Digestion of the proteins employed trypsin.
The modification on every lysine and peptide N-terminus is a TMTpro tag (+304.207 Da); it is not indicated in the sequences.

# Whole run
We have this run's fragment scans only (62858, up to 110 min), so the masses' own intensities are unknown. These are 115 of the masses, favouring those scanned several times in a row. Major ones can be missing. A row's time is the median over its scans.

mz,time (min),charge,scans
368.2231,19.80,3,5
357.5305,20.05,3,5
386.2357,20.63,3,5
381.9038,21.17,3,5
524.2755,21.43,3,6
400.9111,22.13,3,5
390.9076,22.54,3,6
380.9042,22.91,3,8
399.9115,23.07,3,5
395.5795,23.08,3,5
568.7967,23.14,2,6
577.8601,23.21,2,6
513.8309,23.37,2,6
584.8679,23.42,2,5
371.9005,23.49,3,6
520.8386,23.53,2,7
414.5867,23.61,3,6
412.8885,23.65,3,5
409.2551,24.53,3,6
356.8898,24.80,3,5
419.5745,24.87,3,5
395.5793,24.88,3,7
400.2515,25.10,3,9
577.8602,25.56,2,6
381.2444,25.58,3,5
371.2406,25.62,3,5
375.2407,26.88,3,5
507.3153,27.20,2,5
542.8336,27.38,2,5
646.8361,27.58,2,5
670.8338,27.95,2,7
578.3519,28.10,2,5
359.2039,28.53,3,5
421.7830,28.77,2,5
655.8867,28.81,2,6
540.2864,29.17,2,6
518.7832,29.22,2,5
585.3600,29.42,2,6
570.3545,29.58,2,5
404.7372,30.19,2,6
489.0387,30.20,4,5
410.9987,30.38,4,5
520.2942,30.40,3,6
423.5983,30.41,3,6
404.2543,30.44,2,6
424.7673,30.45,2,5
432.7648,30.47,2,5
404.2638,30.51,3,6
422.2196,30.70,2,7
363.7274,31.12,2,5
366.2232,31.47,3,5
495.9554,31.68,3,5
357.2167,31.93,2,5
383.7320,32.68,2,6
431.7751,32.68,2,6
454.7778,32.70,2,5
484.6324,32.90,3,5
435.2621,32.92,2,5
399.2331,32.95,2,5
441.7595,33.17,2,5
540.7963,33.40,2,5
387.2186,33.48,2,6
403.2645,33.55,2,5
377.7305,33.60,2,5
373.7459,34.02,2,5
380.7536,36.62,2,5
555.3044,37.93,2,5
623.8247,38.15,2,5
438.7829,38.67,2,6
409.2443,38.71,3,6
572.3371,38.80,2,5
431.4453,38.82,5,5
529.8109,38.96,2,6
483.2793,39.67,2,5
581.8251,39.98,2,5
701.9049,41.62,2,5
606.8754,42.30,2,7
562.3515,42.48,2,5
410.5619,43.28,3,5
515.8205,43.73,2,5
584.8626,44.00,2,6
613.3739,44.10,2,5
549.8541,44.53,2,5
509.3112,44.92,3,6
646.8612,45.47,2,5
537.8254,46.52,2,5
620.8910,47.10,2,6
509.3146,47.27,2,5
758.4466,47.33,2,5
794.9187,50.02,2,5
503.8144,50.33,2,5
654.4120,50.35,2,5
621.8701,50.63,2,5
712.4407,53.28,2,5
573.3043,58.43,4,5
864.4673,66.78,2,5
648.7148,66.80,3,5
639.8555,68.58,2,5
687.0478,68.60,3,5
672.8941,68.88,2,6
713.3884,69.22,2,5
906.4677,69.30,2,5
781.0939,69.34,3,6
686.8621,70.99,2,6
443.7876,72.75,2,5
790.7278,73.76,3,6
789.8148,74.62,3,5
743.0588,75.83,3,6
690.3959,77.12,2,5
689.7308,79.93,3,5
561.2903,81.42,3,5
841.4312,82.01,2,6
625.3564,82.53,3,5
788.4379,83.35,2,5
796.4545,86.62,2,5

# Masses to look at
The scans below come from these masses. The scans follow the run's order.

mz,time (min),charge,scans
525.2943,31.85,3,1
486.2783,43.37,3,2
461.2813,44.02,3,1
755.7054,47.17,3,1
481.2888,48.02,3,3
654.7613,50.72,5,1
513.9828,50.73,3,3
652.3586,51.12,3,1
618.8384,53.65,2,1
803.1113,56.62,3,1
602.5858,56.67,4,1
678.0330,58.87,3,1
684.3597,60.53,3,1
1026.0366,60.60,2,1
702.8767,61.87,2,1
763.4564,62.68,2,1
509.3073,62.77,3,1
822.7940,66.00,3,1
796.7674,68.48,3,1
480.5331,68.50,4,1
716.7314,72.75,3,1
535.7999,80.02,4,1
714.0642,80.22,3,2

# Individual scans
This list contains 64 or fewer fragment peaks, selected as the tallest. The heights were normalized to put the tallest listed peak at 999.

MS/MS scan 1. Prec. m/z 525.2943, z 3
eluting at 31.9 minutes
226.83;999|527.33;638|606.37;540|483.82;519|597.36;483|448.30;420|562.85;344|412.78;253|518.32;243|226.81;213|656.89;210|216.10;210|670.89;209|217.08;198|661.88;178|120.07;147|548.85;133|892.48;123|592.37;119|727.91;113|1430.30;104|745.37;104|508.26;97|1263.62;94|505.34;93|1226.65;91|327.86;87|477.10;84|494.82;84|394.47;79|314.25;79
Peak identities:
120.07	y1
216.10	y2-18
217.08	y2-17
412.78	b2^2
448.30	b3^2
483.82	b4^2
518.32	b5-18^2
527.33	b5^2
562.85	b6^2
597.36	b7-18^2
606.37	b7^2
661.88	b8-18^2
670.89	b8^2
727.91	b9^2
Best hit: SKAASASENT
Chance of being right: 0.99
Competing matches: n/a

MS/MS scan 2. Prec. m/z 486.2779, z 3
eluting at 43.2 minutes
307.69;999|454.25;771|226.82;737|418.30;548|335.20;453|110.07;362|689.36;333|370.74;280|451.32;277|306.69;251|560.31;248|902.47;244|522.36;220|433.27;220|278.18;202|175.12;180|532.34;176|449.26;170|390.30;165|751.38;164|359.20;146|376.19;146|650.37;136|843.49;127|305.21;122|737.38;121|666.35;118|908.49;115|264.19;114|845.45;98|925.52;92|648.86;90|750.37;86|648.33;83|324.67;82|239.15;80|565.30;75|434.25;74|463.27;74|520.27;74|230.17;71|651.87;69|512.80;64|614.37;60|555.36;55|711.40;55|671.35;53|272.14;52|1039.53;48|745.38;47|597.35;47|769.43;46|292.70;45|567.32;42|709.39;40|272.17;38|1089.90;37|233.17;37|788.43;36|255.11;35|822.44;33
Peak identities:
110.07	immonium H
175.12	y1
272.14	y2-17
278.18	b2^2
305.21	tag ion
306.69	b3^2
335.20	b4^2
376.19	y3
390.30	a1
418.30	b1
449.26	b6^2
520.27	y10^2
555.36	b2
560.31	y5
671.35	y6-18
689.36	y6
788.43	y7
845.45	y8
902.47	y9
1039.53	y10
Best hit: LHGGVEAISNR
Chance of being right: 0.99
Competing matches: n/a

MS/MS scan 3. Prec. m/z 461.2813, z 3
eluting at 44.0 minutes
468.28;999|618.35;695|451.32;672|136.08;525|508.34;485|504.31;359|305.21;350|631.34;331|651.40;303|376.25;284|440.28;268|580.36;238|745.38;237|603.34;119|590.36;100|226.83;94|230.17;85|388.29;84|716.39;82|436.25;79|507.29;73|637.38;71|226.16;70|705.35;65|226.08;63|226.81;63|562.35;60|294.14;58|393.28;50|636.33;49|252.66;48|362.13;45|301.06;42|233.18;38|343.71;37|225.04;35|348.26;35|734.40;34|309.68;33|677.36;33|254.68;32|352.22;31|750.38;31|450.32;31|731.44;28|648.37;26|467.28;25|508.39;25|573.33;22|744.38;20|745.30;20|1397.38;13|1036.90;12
Peak identities:
226.16	y1^2
305.21	tag ion
348.26	a1
376.25	b1
451.32	y1
504.31	b2
562.35	y2-18
580.36	y2
590.36	a3
618.35	b3
651.40	y3
731.44	b4
Best hit: AQNIAEK
Chance of being right: 0.50
Competing matches: AQNLAEK (prob. 0.50)

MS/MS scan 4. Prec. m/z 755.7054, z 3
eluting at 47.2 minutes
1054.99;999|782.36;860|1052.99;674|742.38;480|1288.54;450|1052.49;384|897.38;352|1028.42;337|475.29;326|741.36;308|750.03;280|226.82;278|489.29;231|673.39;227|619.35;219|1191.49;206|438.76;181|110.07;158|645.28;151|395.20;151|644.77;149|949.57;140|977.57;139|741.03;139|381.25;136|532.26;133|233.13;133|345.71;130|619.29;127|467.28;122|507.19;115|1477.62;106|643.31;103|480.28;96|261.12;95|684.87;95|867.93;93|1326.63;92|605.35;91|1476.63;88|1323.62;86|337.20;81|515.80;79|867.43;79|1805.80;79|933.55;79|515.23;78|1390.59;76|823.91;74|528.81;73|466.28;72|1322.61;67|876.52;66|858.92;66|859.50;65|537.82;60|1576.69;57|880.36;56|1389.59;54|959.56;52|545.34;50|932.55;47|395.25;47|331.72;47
Peak identities:
110.07	immonium H
233.13	internal PY-28
261.12	internal PY
337.20	b3-17^2
345.71	b3^2
395.20	y3
395.25	b4^2
438.76	b5^2
480.28	b6-18^2
489.29	b6^2
507.19	internal PYMD
515.23	y4-17
528.81	b7-18^2
532.26	y4
537.82	b7^2
545.34	b2-17
619.29	y5
619.35	b8^2
644.77	y10^2
645.28	y10^2+i
673.39	b3-17
684.87	b9^2
742.38	b10^2
750.03	p-17^3
782.36	y6
823.91	b11^2
858.92	b12-17^2
859.50	b5-17
867.43	b12^2
867.93	b12^2+i
876.52	b5
880.36	y7-17
897.38	y7
949.57	a6
959.56	b6-18
977.57	b6
1028.42	y8
1191.49	y9
1288.54	y10
1389.59	y11
1390.59	y11+i
1476.63	y12
1477.62	y12+i
Best hit: RTQVSTPYMDYSHGYR
Chance of being right: 0.99
Competing matches: n/a

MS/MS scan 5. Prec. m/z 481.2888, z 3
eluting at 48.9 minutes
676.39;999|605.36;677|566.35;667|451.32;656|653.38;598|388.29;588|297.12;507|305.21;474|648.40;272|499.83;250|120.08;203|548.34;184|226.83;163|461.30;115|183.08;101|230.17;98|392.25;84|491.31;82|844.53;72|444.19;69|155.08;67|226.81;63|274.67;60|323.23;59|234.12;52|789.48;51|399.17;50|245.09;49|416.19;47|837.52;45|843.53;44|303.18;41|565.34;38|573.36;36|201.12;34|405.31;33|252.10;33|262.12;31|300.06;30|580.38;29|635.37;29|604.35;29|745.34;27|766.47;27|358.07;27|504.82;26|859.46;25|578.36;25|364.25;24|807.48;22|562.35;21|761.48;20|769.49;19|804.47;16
Peak identities:
201.12	internal IS
274.67	y2-18^2
305.21	tag ion
364.25	a1
392.25	b1
451.32	y1
491.31	b2
548.34	b3
566.35	y2
605.36	b4
635.37	y3-18
648.40	a5
653.38	y3
676.39	b5
761.48	a6
789.48	b6
Best hit: SVGGAISDK
Chance of being right: 0.99
Competing matches: n/a

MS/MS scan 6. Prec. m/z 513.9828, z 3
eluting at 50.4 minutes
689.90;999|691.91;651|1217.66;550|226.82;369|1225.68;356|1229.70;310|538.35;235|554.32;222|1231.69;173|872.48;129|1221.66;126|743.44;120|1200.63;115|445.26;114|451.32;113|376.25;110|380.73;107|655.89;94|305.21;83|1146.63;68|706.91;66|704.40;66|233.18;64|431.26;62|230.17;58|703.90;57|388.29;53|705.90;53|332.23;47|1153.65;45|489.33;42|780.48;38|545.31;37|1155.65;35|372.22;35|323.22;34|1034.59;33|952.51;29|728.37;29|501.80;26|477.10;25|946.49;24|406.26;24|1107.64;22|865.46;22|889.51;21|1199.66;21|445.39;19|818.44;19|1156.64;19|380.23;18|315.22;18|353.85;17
Peak identities:
305.21	tag ion
323.22	b3^2
372.22	b4-17^2
376.25	b1
380.73	b4^2
445.26	b5^2
451.32	y1
489.33	b2
501.80	b6^2
538.35	y2
545.31	b7^2
743.44	b4-17
780.48	y4
872.48	b5-17
889.51	b5
1034.59	y6-17
Best hit: AIRDELSK
Chance of being right: 0.99
Competing matches: n/a

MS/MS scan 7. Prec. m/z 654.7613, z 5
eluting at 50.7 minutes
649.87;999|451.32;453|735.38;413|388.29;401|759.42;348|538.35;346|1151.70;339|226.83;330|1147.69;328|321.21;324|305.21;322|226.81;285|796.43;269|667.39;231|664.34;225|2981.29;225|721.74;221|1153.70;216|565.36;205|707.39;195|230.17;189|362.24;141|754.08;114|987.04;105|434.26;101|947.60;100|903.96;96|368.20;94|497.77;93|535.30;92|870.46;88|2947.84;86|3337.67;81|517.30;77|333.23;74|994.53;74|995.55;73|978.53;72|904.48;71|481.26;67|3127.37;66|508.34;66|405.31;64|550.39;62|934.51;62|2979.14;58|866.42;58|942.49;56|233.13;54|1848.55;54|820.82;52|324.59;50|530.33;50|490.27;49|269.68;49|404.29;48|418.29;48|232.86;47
Peak identities:
269.68	y2^2
305.21	tag ion
434.26	b1
451.32	y1
497.77	y6^2
517.30	b2-18
535.30	b2
538.35	y2
649.87	b6^2
664.34	b3
667.39	y3
707.39	a4
735.38	b4
759.42	b12^3
796.43	y4
866.42	b5
978.53	internal PYNGKN
994.53	y6
Best hit: ETEAMKPYNGKNPTEESK
Chance of being right: 0.99
Competing matches: n/a

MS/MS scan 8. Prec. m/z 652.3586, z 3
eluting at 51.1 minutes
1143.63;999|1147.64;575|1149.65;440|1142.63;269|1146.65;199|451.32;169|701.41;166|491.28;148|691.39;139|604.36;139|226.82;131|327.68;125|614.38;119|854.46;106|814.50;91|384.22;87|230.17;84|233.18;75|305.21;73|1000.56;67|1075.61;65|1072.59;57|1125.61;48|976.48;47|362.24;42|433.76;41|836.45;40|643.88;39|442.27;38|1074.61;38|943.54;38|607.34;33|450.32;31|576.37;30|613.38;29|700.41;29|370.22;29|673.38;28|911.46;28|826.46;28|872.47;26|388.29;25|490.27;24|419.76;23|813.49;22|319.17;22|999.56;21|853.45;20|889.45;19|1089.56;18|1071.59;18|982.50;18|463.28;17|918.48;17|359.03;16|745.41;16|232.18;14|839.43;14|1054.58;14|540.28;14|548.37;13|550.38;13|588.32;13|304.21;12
Peak identities:
305.21	tag ion
327.68	b3^2
384.22	b4^2
433.76	b5^2
442.27	b1
889.45	y8
976.48	y9
1089.56	y10
Best hit: HPDLVISSQGSNQLR
Chance of being right: 0.70
Competing matches: none of these (prob. 0.30)

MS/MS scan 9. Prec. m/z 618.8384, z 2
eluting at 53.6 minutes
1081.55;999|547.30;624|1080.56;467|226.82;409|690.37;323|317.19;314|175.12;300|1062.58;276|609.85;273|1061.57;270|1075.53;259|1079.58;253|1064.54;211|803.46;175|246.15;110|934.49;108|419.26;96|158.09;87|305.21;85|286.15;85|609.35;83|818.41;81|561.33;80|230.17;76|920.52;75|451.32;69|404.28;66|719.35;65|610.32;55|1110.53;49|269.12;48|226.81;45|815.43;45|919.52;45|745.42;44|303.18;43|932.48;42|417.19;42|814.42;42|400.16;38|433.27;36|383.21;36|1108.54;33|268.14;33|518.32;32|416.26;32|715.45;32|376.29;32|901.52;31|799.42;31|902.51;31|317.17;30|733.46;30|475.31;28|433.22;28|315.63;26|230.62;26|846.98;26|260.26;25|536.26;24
Peak identities:
158.09	y1-17
175.12	y1
286.15	y2-17
303.18	y2
305.21	tag ion
417.19	y3-17
419.26	b1
518.32	b2
547.30	y4
610.32	p-17^2
690.37	b4
719.35	y6
803.46	b5
818.41	y7
934.49	b6
Best hit: NVGDLMQR
Chance of being right: 0.99
Competing matches: n/a

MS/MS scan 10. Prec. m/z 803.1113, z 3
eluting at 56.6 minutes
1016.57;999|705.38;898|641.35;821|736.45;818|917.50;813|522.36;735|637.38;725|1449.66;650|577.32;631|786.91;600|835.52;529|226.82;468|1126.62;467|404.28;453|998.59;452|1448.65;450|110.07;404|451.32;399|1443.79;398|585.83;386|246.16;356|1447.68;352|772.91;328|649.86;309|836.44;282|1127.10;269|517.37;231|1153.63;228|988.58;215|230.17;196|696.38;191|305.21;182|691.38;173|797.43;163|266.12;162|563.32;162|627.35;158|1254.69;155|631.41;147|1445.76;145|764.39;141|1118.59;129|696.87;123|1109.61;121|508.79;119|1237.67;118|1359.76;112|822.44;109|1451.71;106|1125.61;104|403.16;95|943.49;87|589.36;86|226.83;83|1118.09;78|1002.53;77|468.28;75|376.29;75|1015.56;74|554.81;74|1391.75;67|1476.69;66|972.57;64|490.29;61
Peak identities:
110.07	immonium H
266.12	internal HQ
305.21	tag ion
376.29	a1
404.28	b1
451.32	y1
517.37	b2
522.36	y2
577.32	b8^2
631.41	b3
637.38	y3
641.35	b9^2
696.38	y9^2
696.87	b10-17^2
705.38	b10^2
736.45	y4
786.91	b11^2
797.43	p-17^3
835.52	y5
836.44	b12^2
917.50	b6
943.49	b14^2
988.58	a7
998.59	y6
1002.53	y15^2
1016.57	b7
1109.61	y7-17
1153.63	b8
1237.67	y8-17
1254.69	y8
1391.75	y9
Best hit: VINGDNVHQQYVVDAK
Chance of being right: 0.99
Competing matches: n/a

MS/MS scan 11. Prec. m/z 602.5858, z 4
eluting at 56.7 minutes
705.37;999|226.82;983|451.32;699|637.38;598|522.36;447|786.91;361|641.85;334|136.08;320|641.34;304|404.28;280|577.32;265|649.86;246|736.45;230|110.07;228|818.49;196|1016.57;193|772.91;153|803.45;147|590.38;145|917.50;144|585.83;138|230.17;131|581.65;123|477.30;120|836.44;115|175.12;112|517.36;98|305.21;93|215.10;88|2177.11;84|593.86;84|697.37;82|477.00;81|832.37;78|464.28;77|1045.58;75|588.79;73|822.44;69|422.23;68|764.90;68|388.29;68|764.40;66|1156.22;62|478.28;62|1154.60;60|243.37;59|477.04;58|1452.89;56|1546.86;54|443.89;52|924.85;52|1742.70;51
Same neutral mass as scan 10, in a different charge state and at about the same time. Shared peaks include that scan's b9^2, b10^2, b11^2, b12^2, y1, y2, y3 and y4.
Peak identities:
110.07	immonium H
136.08	immonium Y
215.10	internal VD
305.21	tag ion
404.28	b1
451.32	y1
517.36	b2
522.36	y2
577.32	b8^2
637.38	y3
641.34	b9^2
641.85	b9^2+i
705.37	b10^2
736.45	y4
786.91	b11^2
803.45	b5
818.49	y5-17
836.44	b12^2
917.50	b6
1016.57	b7
Best hit: VINGDNVHQQYVVDAK
Chance of being right: 0.99
Competing matches: n/a

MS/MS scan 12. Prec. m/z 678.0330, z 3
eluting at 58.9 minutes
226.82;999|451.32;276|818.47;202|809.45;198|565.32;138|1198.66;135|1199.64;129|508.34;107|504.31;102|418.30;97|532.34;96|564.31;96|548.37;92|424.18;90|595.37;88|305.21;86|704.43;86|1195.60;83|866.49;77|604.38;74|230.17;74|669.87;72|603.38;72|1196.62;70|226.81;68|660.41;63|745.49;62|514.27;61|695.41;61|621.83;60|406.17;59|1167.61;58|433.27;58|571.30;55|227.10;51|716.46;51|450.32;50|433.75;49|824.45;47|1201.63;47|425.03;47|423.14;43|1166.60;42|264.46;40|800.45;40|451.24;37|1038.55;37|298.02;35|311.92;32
Peak identities:
305.21	tag ion
418.30	b1
433.75	y6^2
451.32	y1
508.34	y2
532.34	b2
595.37	y3
695.41	b3
809.45	b4
866.49	y6
1166.60	b7
1167.61	b7+i
Best hit: INYNIDEPSSSGK
Chance of being right: 0.99
Competing matches: n/a

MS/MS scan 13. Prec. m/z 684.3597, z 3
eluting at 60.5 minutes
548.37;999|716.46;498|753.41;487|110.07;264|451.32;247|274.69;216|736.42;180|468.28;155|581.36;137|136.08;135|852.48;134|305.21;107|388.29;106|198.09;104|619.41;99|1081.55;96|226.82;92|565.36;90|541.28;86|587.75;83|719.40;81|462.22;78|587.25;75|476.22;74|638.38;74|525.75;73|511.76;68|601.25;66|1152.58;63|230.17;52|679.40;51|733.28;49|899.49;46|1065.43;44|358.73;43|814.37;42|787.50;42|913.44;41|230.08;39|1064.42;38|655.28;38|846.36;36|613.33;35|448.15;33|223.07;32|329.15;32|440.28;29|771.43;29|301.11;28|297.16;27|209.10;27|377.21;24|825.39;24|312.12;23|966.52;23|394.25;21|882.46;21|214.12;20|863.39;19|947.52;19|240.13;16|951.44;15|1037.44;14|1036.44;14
Peak identities:
136.08	immonium Y
301.11	internal NDA
305.21	tag ion
329.15	internal DVN
440.28	a1
451.32	y1
468.28	b1
565.36	y2
581.36	b2
638.38	b3
679.40	y3
719.40	y4-17
736.42	y4
753.41	b4
852.48	b5
882.46	y5-17
899.49	y5
966.52	b6
1081.55	b7
1152.58	b8
Best hit: YLGDVNDAYGNNK
Chance of being right: 0.99
Competing matches: n/a

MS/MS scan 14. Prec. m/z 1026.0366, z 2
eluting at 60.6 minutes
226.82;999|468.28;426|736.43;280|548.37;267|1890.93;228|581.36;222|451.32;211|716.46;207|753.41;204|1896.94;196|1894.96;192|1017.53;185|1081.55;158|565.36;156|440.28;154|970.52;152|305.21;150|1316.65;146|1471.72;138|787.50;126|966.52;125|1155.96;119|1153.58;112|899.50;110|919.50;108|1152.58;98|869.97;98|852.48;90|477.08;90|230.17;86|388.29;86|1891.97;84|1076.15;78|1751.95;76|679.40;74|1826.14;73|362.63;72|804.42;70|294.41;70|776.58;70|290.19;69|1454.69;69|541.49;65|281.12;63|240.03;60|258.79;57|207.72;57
Same neutral mass as scan 13, at another charge and at about the same time. Shared peaks include that scan's b6, b7, b8, y1, y2, y3, y4 and y5.
Peak identities:
305.21	tag ion
440.28	a1
451.32	y1
468.28	b1
565.36	y2
581.36	b2
679.40	y3
736.43	y4
753.41	b4
852.48	b5
899.50	y5
966.52	b6
970.52	y6
1017.53	p-17^2
1081.55	b7
1152.58	b8
1153.58	b8+i
Best hit: YLGDVNDAYGNNK
Chance of being right: 0.99
Competing matches: n/a

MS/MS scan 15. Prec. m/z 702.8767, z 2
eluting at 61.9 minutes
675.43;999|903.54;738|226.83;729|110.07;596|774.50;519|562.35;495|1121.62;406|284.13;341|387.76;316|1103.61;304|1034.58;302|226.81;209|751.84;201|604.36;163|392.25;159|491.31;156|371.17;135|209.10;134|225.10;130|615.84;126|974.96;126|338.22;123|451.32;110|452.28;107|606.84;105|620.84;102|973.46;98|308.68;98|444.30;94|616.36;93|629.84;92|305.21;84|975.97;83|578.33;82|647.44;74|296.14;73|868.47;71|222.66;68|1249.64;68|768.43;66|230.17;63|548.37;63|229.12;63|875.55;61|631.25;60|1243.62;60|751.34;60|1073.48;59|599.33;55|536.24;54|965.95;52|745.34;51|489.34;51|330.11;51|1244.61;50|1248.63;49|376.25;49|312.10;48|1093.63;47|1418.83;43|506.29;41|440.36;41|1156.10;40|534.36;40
Peak identities:
110.07	immonium H
209.10	internal HA
225.10	internal SH
229.12	internal VE
284.13	y3
296.14	internal SHA
305.21	tag ion
371.17	y4
392.25	b1
491.31	b2
534.36	a3
562.35	b3
620.84	b9-18^2
629.84	b9^2
631.25	y6
647.44	a4
675.43	b4
774.50	b5
875.55	a6
903.54	b6
1034.58	b7
1103.61	b8-18
1121.62	b8
Best hit: SVALVEMSHAG
Chance of being right: 0.99
Competing matches: n/a

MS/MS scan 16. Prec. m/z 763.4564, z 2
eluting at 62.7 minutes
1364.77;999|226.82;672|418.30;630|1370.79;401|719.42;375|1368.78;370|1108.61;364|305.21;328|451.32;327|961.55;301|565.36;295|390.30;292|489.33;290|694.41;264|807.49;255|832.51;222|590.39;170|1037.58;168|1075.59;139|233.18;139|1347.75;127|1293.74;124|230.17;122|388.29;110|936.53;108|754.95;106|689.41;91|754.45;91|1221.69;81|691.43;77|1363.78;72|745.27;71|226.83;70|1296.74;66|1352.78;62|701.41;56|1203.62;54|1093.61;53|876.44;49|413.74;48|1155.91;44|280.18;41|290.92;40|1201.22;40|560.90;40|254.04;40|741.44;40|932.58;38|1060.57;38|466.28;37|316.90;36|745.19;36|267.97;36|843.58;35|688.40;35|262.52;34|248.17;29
Peak identities:
305.21	tag ion
390.30	a1
418.30	b1
451.32	y1
489.33	b2
565.36	y2
590.39	b3
691.43	a4
694.41	y3
701.41	b4-18
719.42	b4
754.45	p-18^2
754.95	p-17^2
807.49	y4
832.51	b5
936.53	y5
961.55	b6
1037.58	y6
1075.59	b7
1108.61	y7
Best hit: IATELENK
Chance of being right: 0.99
Competing matches: n/a

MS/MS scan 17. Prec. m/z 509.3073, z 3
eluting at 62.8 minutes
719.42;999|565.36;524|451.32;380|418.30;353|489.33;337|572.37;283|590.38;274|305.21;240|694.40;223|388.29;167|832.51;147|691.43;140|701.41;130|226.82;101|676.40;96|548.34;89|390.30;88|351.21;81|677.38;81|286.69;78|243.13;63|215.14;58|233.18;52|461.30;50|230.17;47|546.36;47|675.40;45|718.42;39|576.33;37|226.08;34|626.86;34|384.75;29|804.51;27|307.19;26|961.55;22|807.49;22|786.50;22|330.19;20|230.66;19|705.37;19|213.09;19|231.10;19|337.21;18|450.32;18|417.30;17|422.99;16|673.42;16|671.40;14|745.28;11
The same neutral mass as scan 16, at another charge and at about the same time. Shared peaks include that scan's b3, b4, b5, b6, y1, y2, y3 and y4.
Peak identities:
213.09	internal TE-18
215.14	internal EL-28
231.10	internal TE
243.13	internal EL
305.21	tag ion
390.30	a1
418.30	b1
451.32	y1
489.33	b2
548.34	y2-17
565.36	y2
572.37	b3-18
590.38	b3
676.40	y3-18
677.38	y3-17
691.43	a4
694.40	y3
701.41	b4-18
719.42	b4
804.51	a5
807.49	y4
832.51	b5
961.55	b6
Best hit: IATELENK
Chance of being right: 0.99
Competing matches: n/a

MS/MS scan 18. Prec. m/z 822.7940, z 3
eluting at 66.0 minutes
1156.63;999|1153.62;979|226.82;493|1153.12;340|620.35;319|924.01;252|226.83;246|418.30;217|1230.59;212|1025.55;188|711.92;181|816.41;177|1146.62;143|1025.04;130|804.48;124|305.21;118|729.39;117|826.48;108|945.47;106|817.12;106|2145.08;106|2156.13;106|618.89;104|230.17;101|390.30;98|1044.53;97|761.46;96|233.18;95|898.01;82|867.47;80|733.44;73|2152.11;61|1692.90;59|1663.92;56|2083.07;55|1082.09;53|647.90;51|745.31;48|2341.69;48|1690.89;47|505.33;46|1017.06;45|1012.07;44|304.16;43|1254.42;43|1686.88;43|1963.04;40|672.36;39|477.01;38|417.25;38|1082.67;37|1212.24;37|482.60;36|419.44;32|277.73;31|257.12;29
Peak identities:
304.16	y2
305.21	tag ion
390.30	a1
417.25	y3
418.30	b1
505.33	b2
618.89	b6^2
620.35	b3
672.36	y6
711.92	b8^2
729.39	y7
733.44	b4
761.46	b9^2
804.48	b5
816.41	y8
817.12	p-17^3
867.47	y14^2
898.01	b12^2
924.01	y15^2
945.47	y9
1017.06	b15-17^2
1025.04	y17^2
1025.55	y17^2+i
1044.53	y10
1146.62	b17^2
1230.59	y12
Best hit: LSDIAKGEVESGPASIER
Chance of being right: 0.99
Competing matches: n/a

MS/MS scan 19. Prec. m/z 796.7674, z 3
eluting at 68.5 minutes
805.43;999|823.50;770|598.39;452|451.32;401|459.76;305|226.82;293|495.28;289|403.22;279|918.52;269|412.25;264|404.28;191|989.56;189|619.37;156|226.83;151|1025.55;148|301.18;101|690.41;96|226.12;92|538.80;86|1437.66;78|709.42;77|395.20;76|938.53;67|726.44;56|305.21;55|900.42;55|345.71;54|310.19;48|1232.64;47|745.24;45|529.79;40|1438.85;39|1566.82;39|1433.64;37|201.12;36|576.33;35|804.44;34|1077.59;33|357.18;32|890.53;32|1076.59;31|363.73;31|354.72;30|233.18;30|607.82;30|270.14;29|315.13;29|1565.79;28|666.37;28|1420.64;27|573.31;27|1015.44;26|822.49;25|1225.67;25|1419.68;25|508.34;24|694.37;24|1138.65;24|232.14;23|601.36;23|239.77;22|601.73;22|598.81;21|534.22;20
Peak identities:
201.12	internal SL
226.12	internal PQ
305.21	tag ion
315.13	internal QAD
363.73	y3^2
404.28	b1
412.25	y4^2
451.32	y1
598.39	y2
601.36	b3-18
619.37	b3
690.41	b4
709.42	y3-17
726.44	y3
805.43	b5
823.50	y4
890.53	a6
918.52	b6
938.53	y5
989.56	b7
1025.55	y6
1076.59	b8
1077.59	b8+i
1138.65	y7
1225.67	y8
1232.64	b10-18
1565.79	b13
1566.82	y12-17
Best hit: VSQADIASSSLSDPQFK
Chance of being right: 0.99
Competing matches: n/a

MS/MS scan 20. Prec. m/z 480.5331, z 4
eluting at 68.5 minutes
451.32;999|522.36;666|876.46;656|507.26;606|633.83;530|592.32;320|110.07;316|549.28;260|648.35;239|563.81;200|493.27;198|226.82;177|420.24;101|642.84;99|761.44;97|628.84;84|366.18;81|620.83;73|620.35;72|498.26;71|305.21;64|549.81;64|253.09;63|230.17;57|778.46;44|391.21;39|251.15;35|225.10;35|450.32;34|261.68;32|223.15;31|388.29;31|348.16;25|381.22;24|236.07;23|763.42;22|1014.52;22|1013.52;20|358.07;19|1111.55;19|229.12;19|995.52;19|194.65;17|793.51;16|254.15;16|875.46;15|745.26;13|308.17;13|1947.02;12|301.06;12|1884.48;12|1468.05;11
Peak identities:
110.07	immonium H
223.15	internal HL-28
225.10	internal DH-28
229.12	internal EV
251.15	internal HL
253.09	internal DH
261.68	y2^2
305.21	tag ion
308.17	internal HLG
366.18	internal IDH
420.24	b1
451.32	y1
498.26	b6-18^2
507.26	b6^2
522.36	y2
549.28	b2
563.81	b7^2
592.32	b8^2
633.83	b9-18^2
642.84	b9^2
648.35	b3
761.44	b4
793.51	y5
876.46	b5
995.52	b6-18
1013.52	b6
1014.52	b6+i
Best hit: DEVIDHLGTIAK
Chance of being right: 0.99
Competing matches: n/a

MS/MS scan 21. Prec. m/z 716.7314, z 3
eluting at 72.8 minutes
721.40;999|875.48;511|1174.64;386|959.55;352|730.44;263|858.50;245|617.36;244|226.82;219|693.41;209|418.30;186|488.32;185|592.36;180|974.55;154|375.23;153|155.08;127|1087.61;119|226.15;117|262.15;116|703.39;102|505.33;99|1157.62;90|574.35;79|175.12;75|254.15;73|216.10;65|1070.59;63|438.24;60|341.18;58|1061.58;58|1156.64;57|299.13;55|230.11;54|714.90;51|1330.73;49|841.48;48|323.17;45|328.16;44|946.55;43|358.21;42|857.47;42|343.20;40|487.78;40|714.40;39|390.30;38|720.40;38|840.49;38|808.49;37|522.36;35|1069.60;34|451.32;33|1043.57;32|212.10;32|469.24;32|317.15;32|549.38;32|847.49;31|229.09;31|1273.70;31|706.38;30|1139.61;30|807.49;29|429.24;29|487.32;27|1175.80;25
Peak identities:
155.08	internal PG
175.12	y1
212.10	internal QT-18
216.10	internal SQ
230.11	internal QT
254.15	internal PGV
262.15	y2
299.13	internal SQT-18
317.15	internal SQT
341.18	internal PGVS
343.20	internal TQL
358.21	y3-17
375.23	y3
390.30	a1
418.30	b1
469.24	internal PGVSQ
487.32	b2-18
488.32	y4
505.33	b2
574.35	b3-18
592.36	b3
617.36	y5
693.41	a4
703.39	b4-18
714.40	y13^2
714.90	y13^2+i
721.40	b4
730.44	y6
840.49	y7-18
841.48	y7-17
847.49	a6
857.47	b6-18
858.50	y7
875.48	b6
946.55	a7
959.55	y8
974.55	b7
1043.57	b8-18
1061.58	b8
1069.60	y9-18
1087.61	y9
1156.64	y10-18
1157.62	y10-17
1174.64	y10
1273.70	y11
1330.73	y12
Best hit: LSSEPGVSQTQLEILSR
Chance of being right: 0.99
Competing matches: n/a

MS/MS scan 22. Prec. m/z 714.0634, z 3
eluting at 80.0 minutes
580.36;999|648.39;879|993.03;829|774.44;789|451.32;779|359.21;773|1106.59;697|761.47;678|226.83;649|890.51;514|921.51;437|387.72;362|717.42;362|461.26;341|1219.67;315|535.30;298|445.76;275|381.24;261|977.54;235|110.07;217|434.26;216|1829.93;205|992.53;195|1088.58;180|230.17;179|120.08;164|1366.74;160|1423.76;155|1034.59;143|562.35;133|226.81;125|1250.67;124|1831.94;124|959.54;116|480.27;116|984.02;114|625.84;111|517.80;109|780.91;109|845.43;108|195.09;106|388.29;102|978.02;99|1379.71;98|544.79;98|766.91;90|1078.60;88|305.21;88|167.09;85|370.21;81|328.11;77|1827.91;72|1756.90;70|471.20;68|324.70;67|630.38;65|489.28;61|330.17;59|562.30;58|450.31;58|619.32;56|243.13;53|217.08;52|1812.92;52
Peak identities:
110.07	immonium H
120.08	immonium F
167.09	internal GH-28
195.09	internal GH
217.08	internal ES
243.13	internal LE
305.21	tag ion
330.17	internal LES
359.21	y3^2
387.72	y4^2
434.26	b1
451.32	y1
461.26	y5^2
471.20	internal FGHE
517.80	y6^2
535.30	b2
562.35	y2-18
580.36	y2
625.84	y8^2
630.38	b3-18
648.39	b3
717.42	y3
761.47	b4
774.44	y4
780.91	b11^2
845.43	b12^2
890.51	b5
921.51	y5
959.54	b6-18
977.54	b6
1034.59	y6
1078.60	a7
1088.58	b7-18
1106.59	b7
1219.67	b8
1250.67	y8
1366.74	b9
1379.71	y9
1423.76	b10
Best hit: ETLLESELFGHEK
Chance of being right: 0.99
Competing matches: n/a

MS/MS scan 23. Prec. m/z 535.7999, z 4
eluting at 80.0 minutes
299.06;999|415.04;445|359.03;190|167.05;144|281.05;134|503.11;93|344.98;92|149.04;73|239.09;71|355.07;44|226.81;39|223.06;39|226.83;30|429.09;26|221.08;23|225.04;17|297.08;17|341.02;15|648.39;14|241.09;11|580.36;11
Peak identities:
580.36	y2
648.39	b3
Best hit: ETLLESELFGHEK
Chance of being right: 0.60
Competing matches: none of these (prob. 0.40)

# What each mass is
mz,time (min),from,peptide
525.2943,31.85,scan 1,SKAASASENT
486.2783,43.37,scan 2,LHGGVEAISNR
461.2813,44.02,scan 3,AQNIAEK (I or L uncertain)
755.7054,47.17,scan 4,RTQVSTPYMDYSHGYR
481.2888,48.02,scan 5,SVGGAISDK
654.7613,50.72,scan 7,ETEAMKPYNGKNPTEESK
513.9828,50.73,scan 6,AIRDELSK
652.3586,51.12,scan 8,HPDLVISSQGSNQLR (uncertain)
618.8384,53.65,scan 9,NVGDLMQR
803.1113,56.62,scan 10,VINGDNVHQQYVVDAK
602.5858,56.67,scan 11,VINGDNVHQQYVVDAK
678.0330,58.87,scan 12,INYNIDEPSSSGK
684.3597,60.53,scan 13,YLGDVNDAYGNNK
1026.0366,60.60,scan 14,YLGDVNDAYGNNK
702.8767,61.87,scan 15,SVALVEMSHAG
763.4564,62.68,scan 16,IATELENK
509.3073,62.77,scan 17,IATELENK
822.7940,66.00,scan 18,LSDIAKGEVESGPASIER
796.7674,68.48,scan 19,VSQADIASSSLSDPQFK
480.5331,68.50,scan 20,DEVIDHLGTIAK
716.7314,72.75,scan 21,LSSEPGVSQTQLEILSR
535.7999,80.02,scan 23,ETLLESELFGHEK (uncertain)
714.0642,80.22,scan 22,ETLLESELFGHEK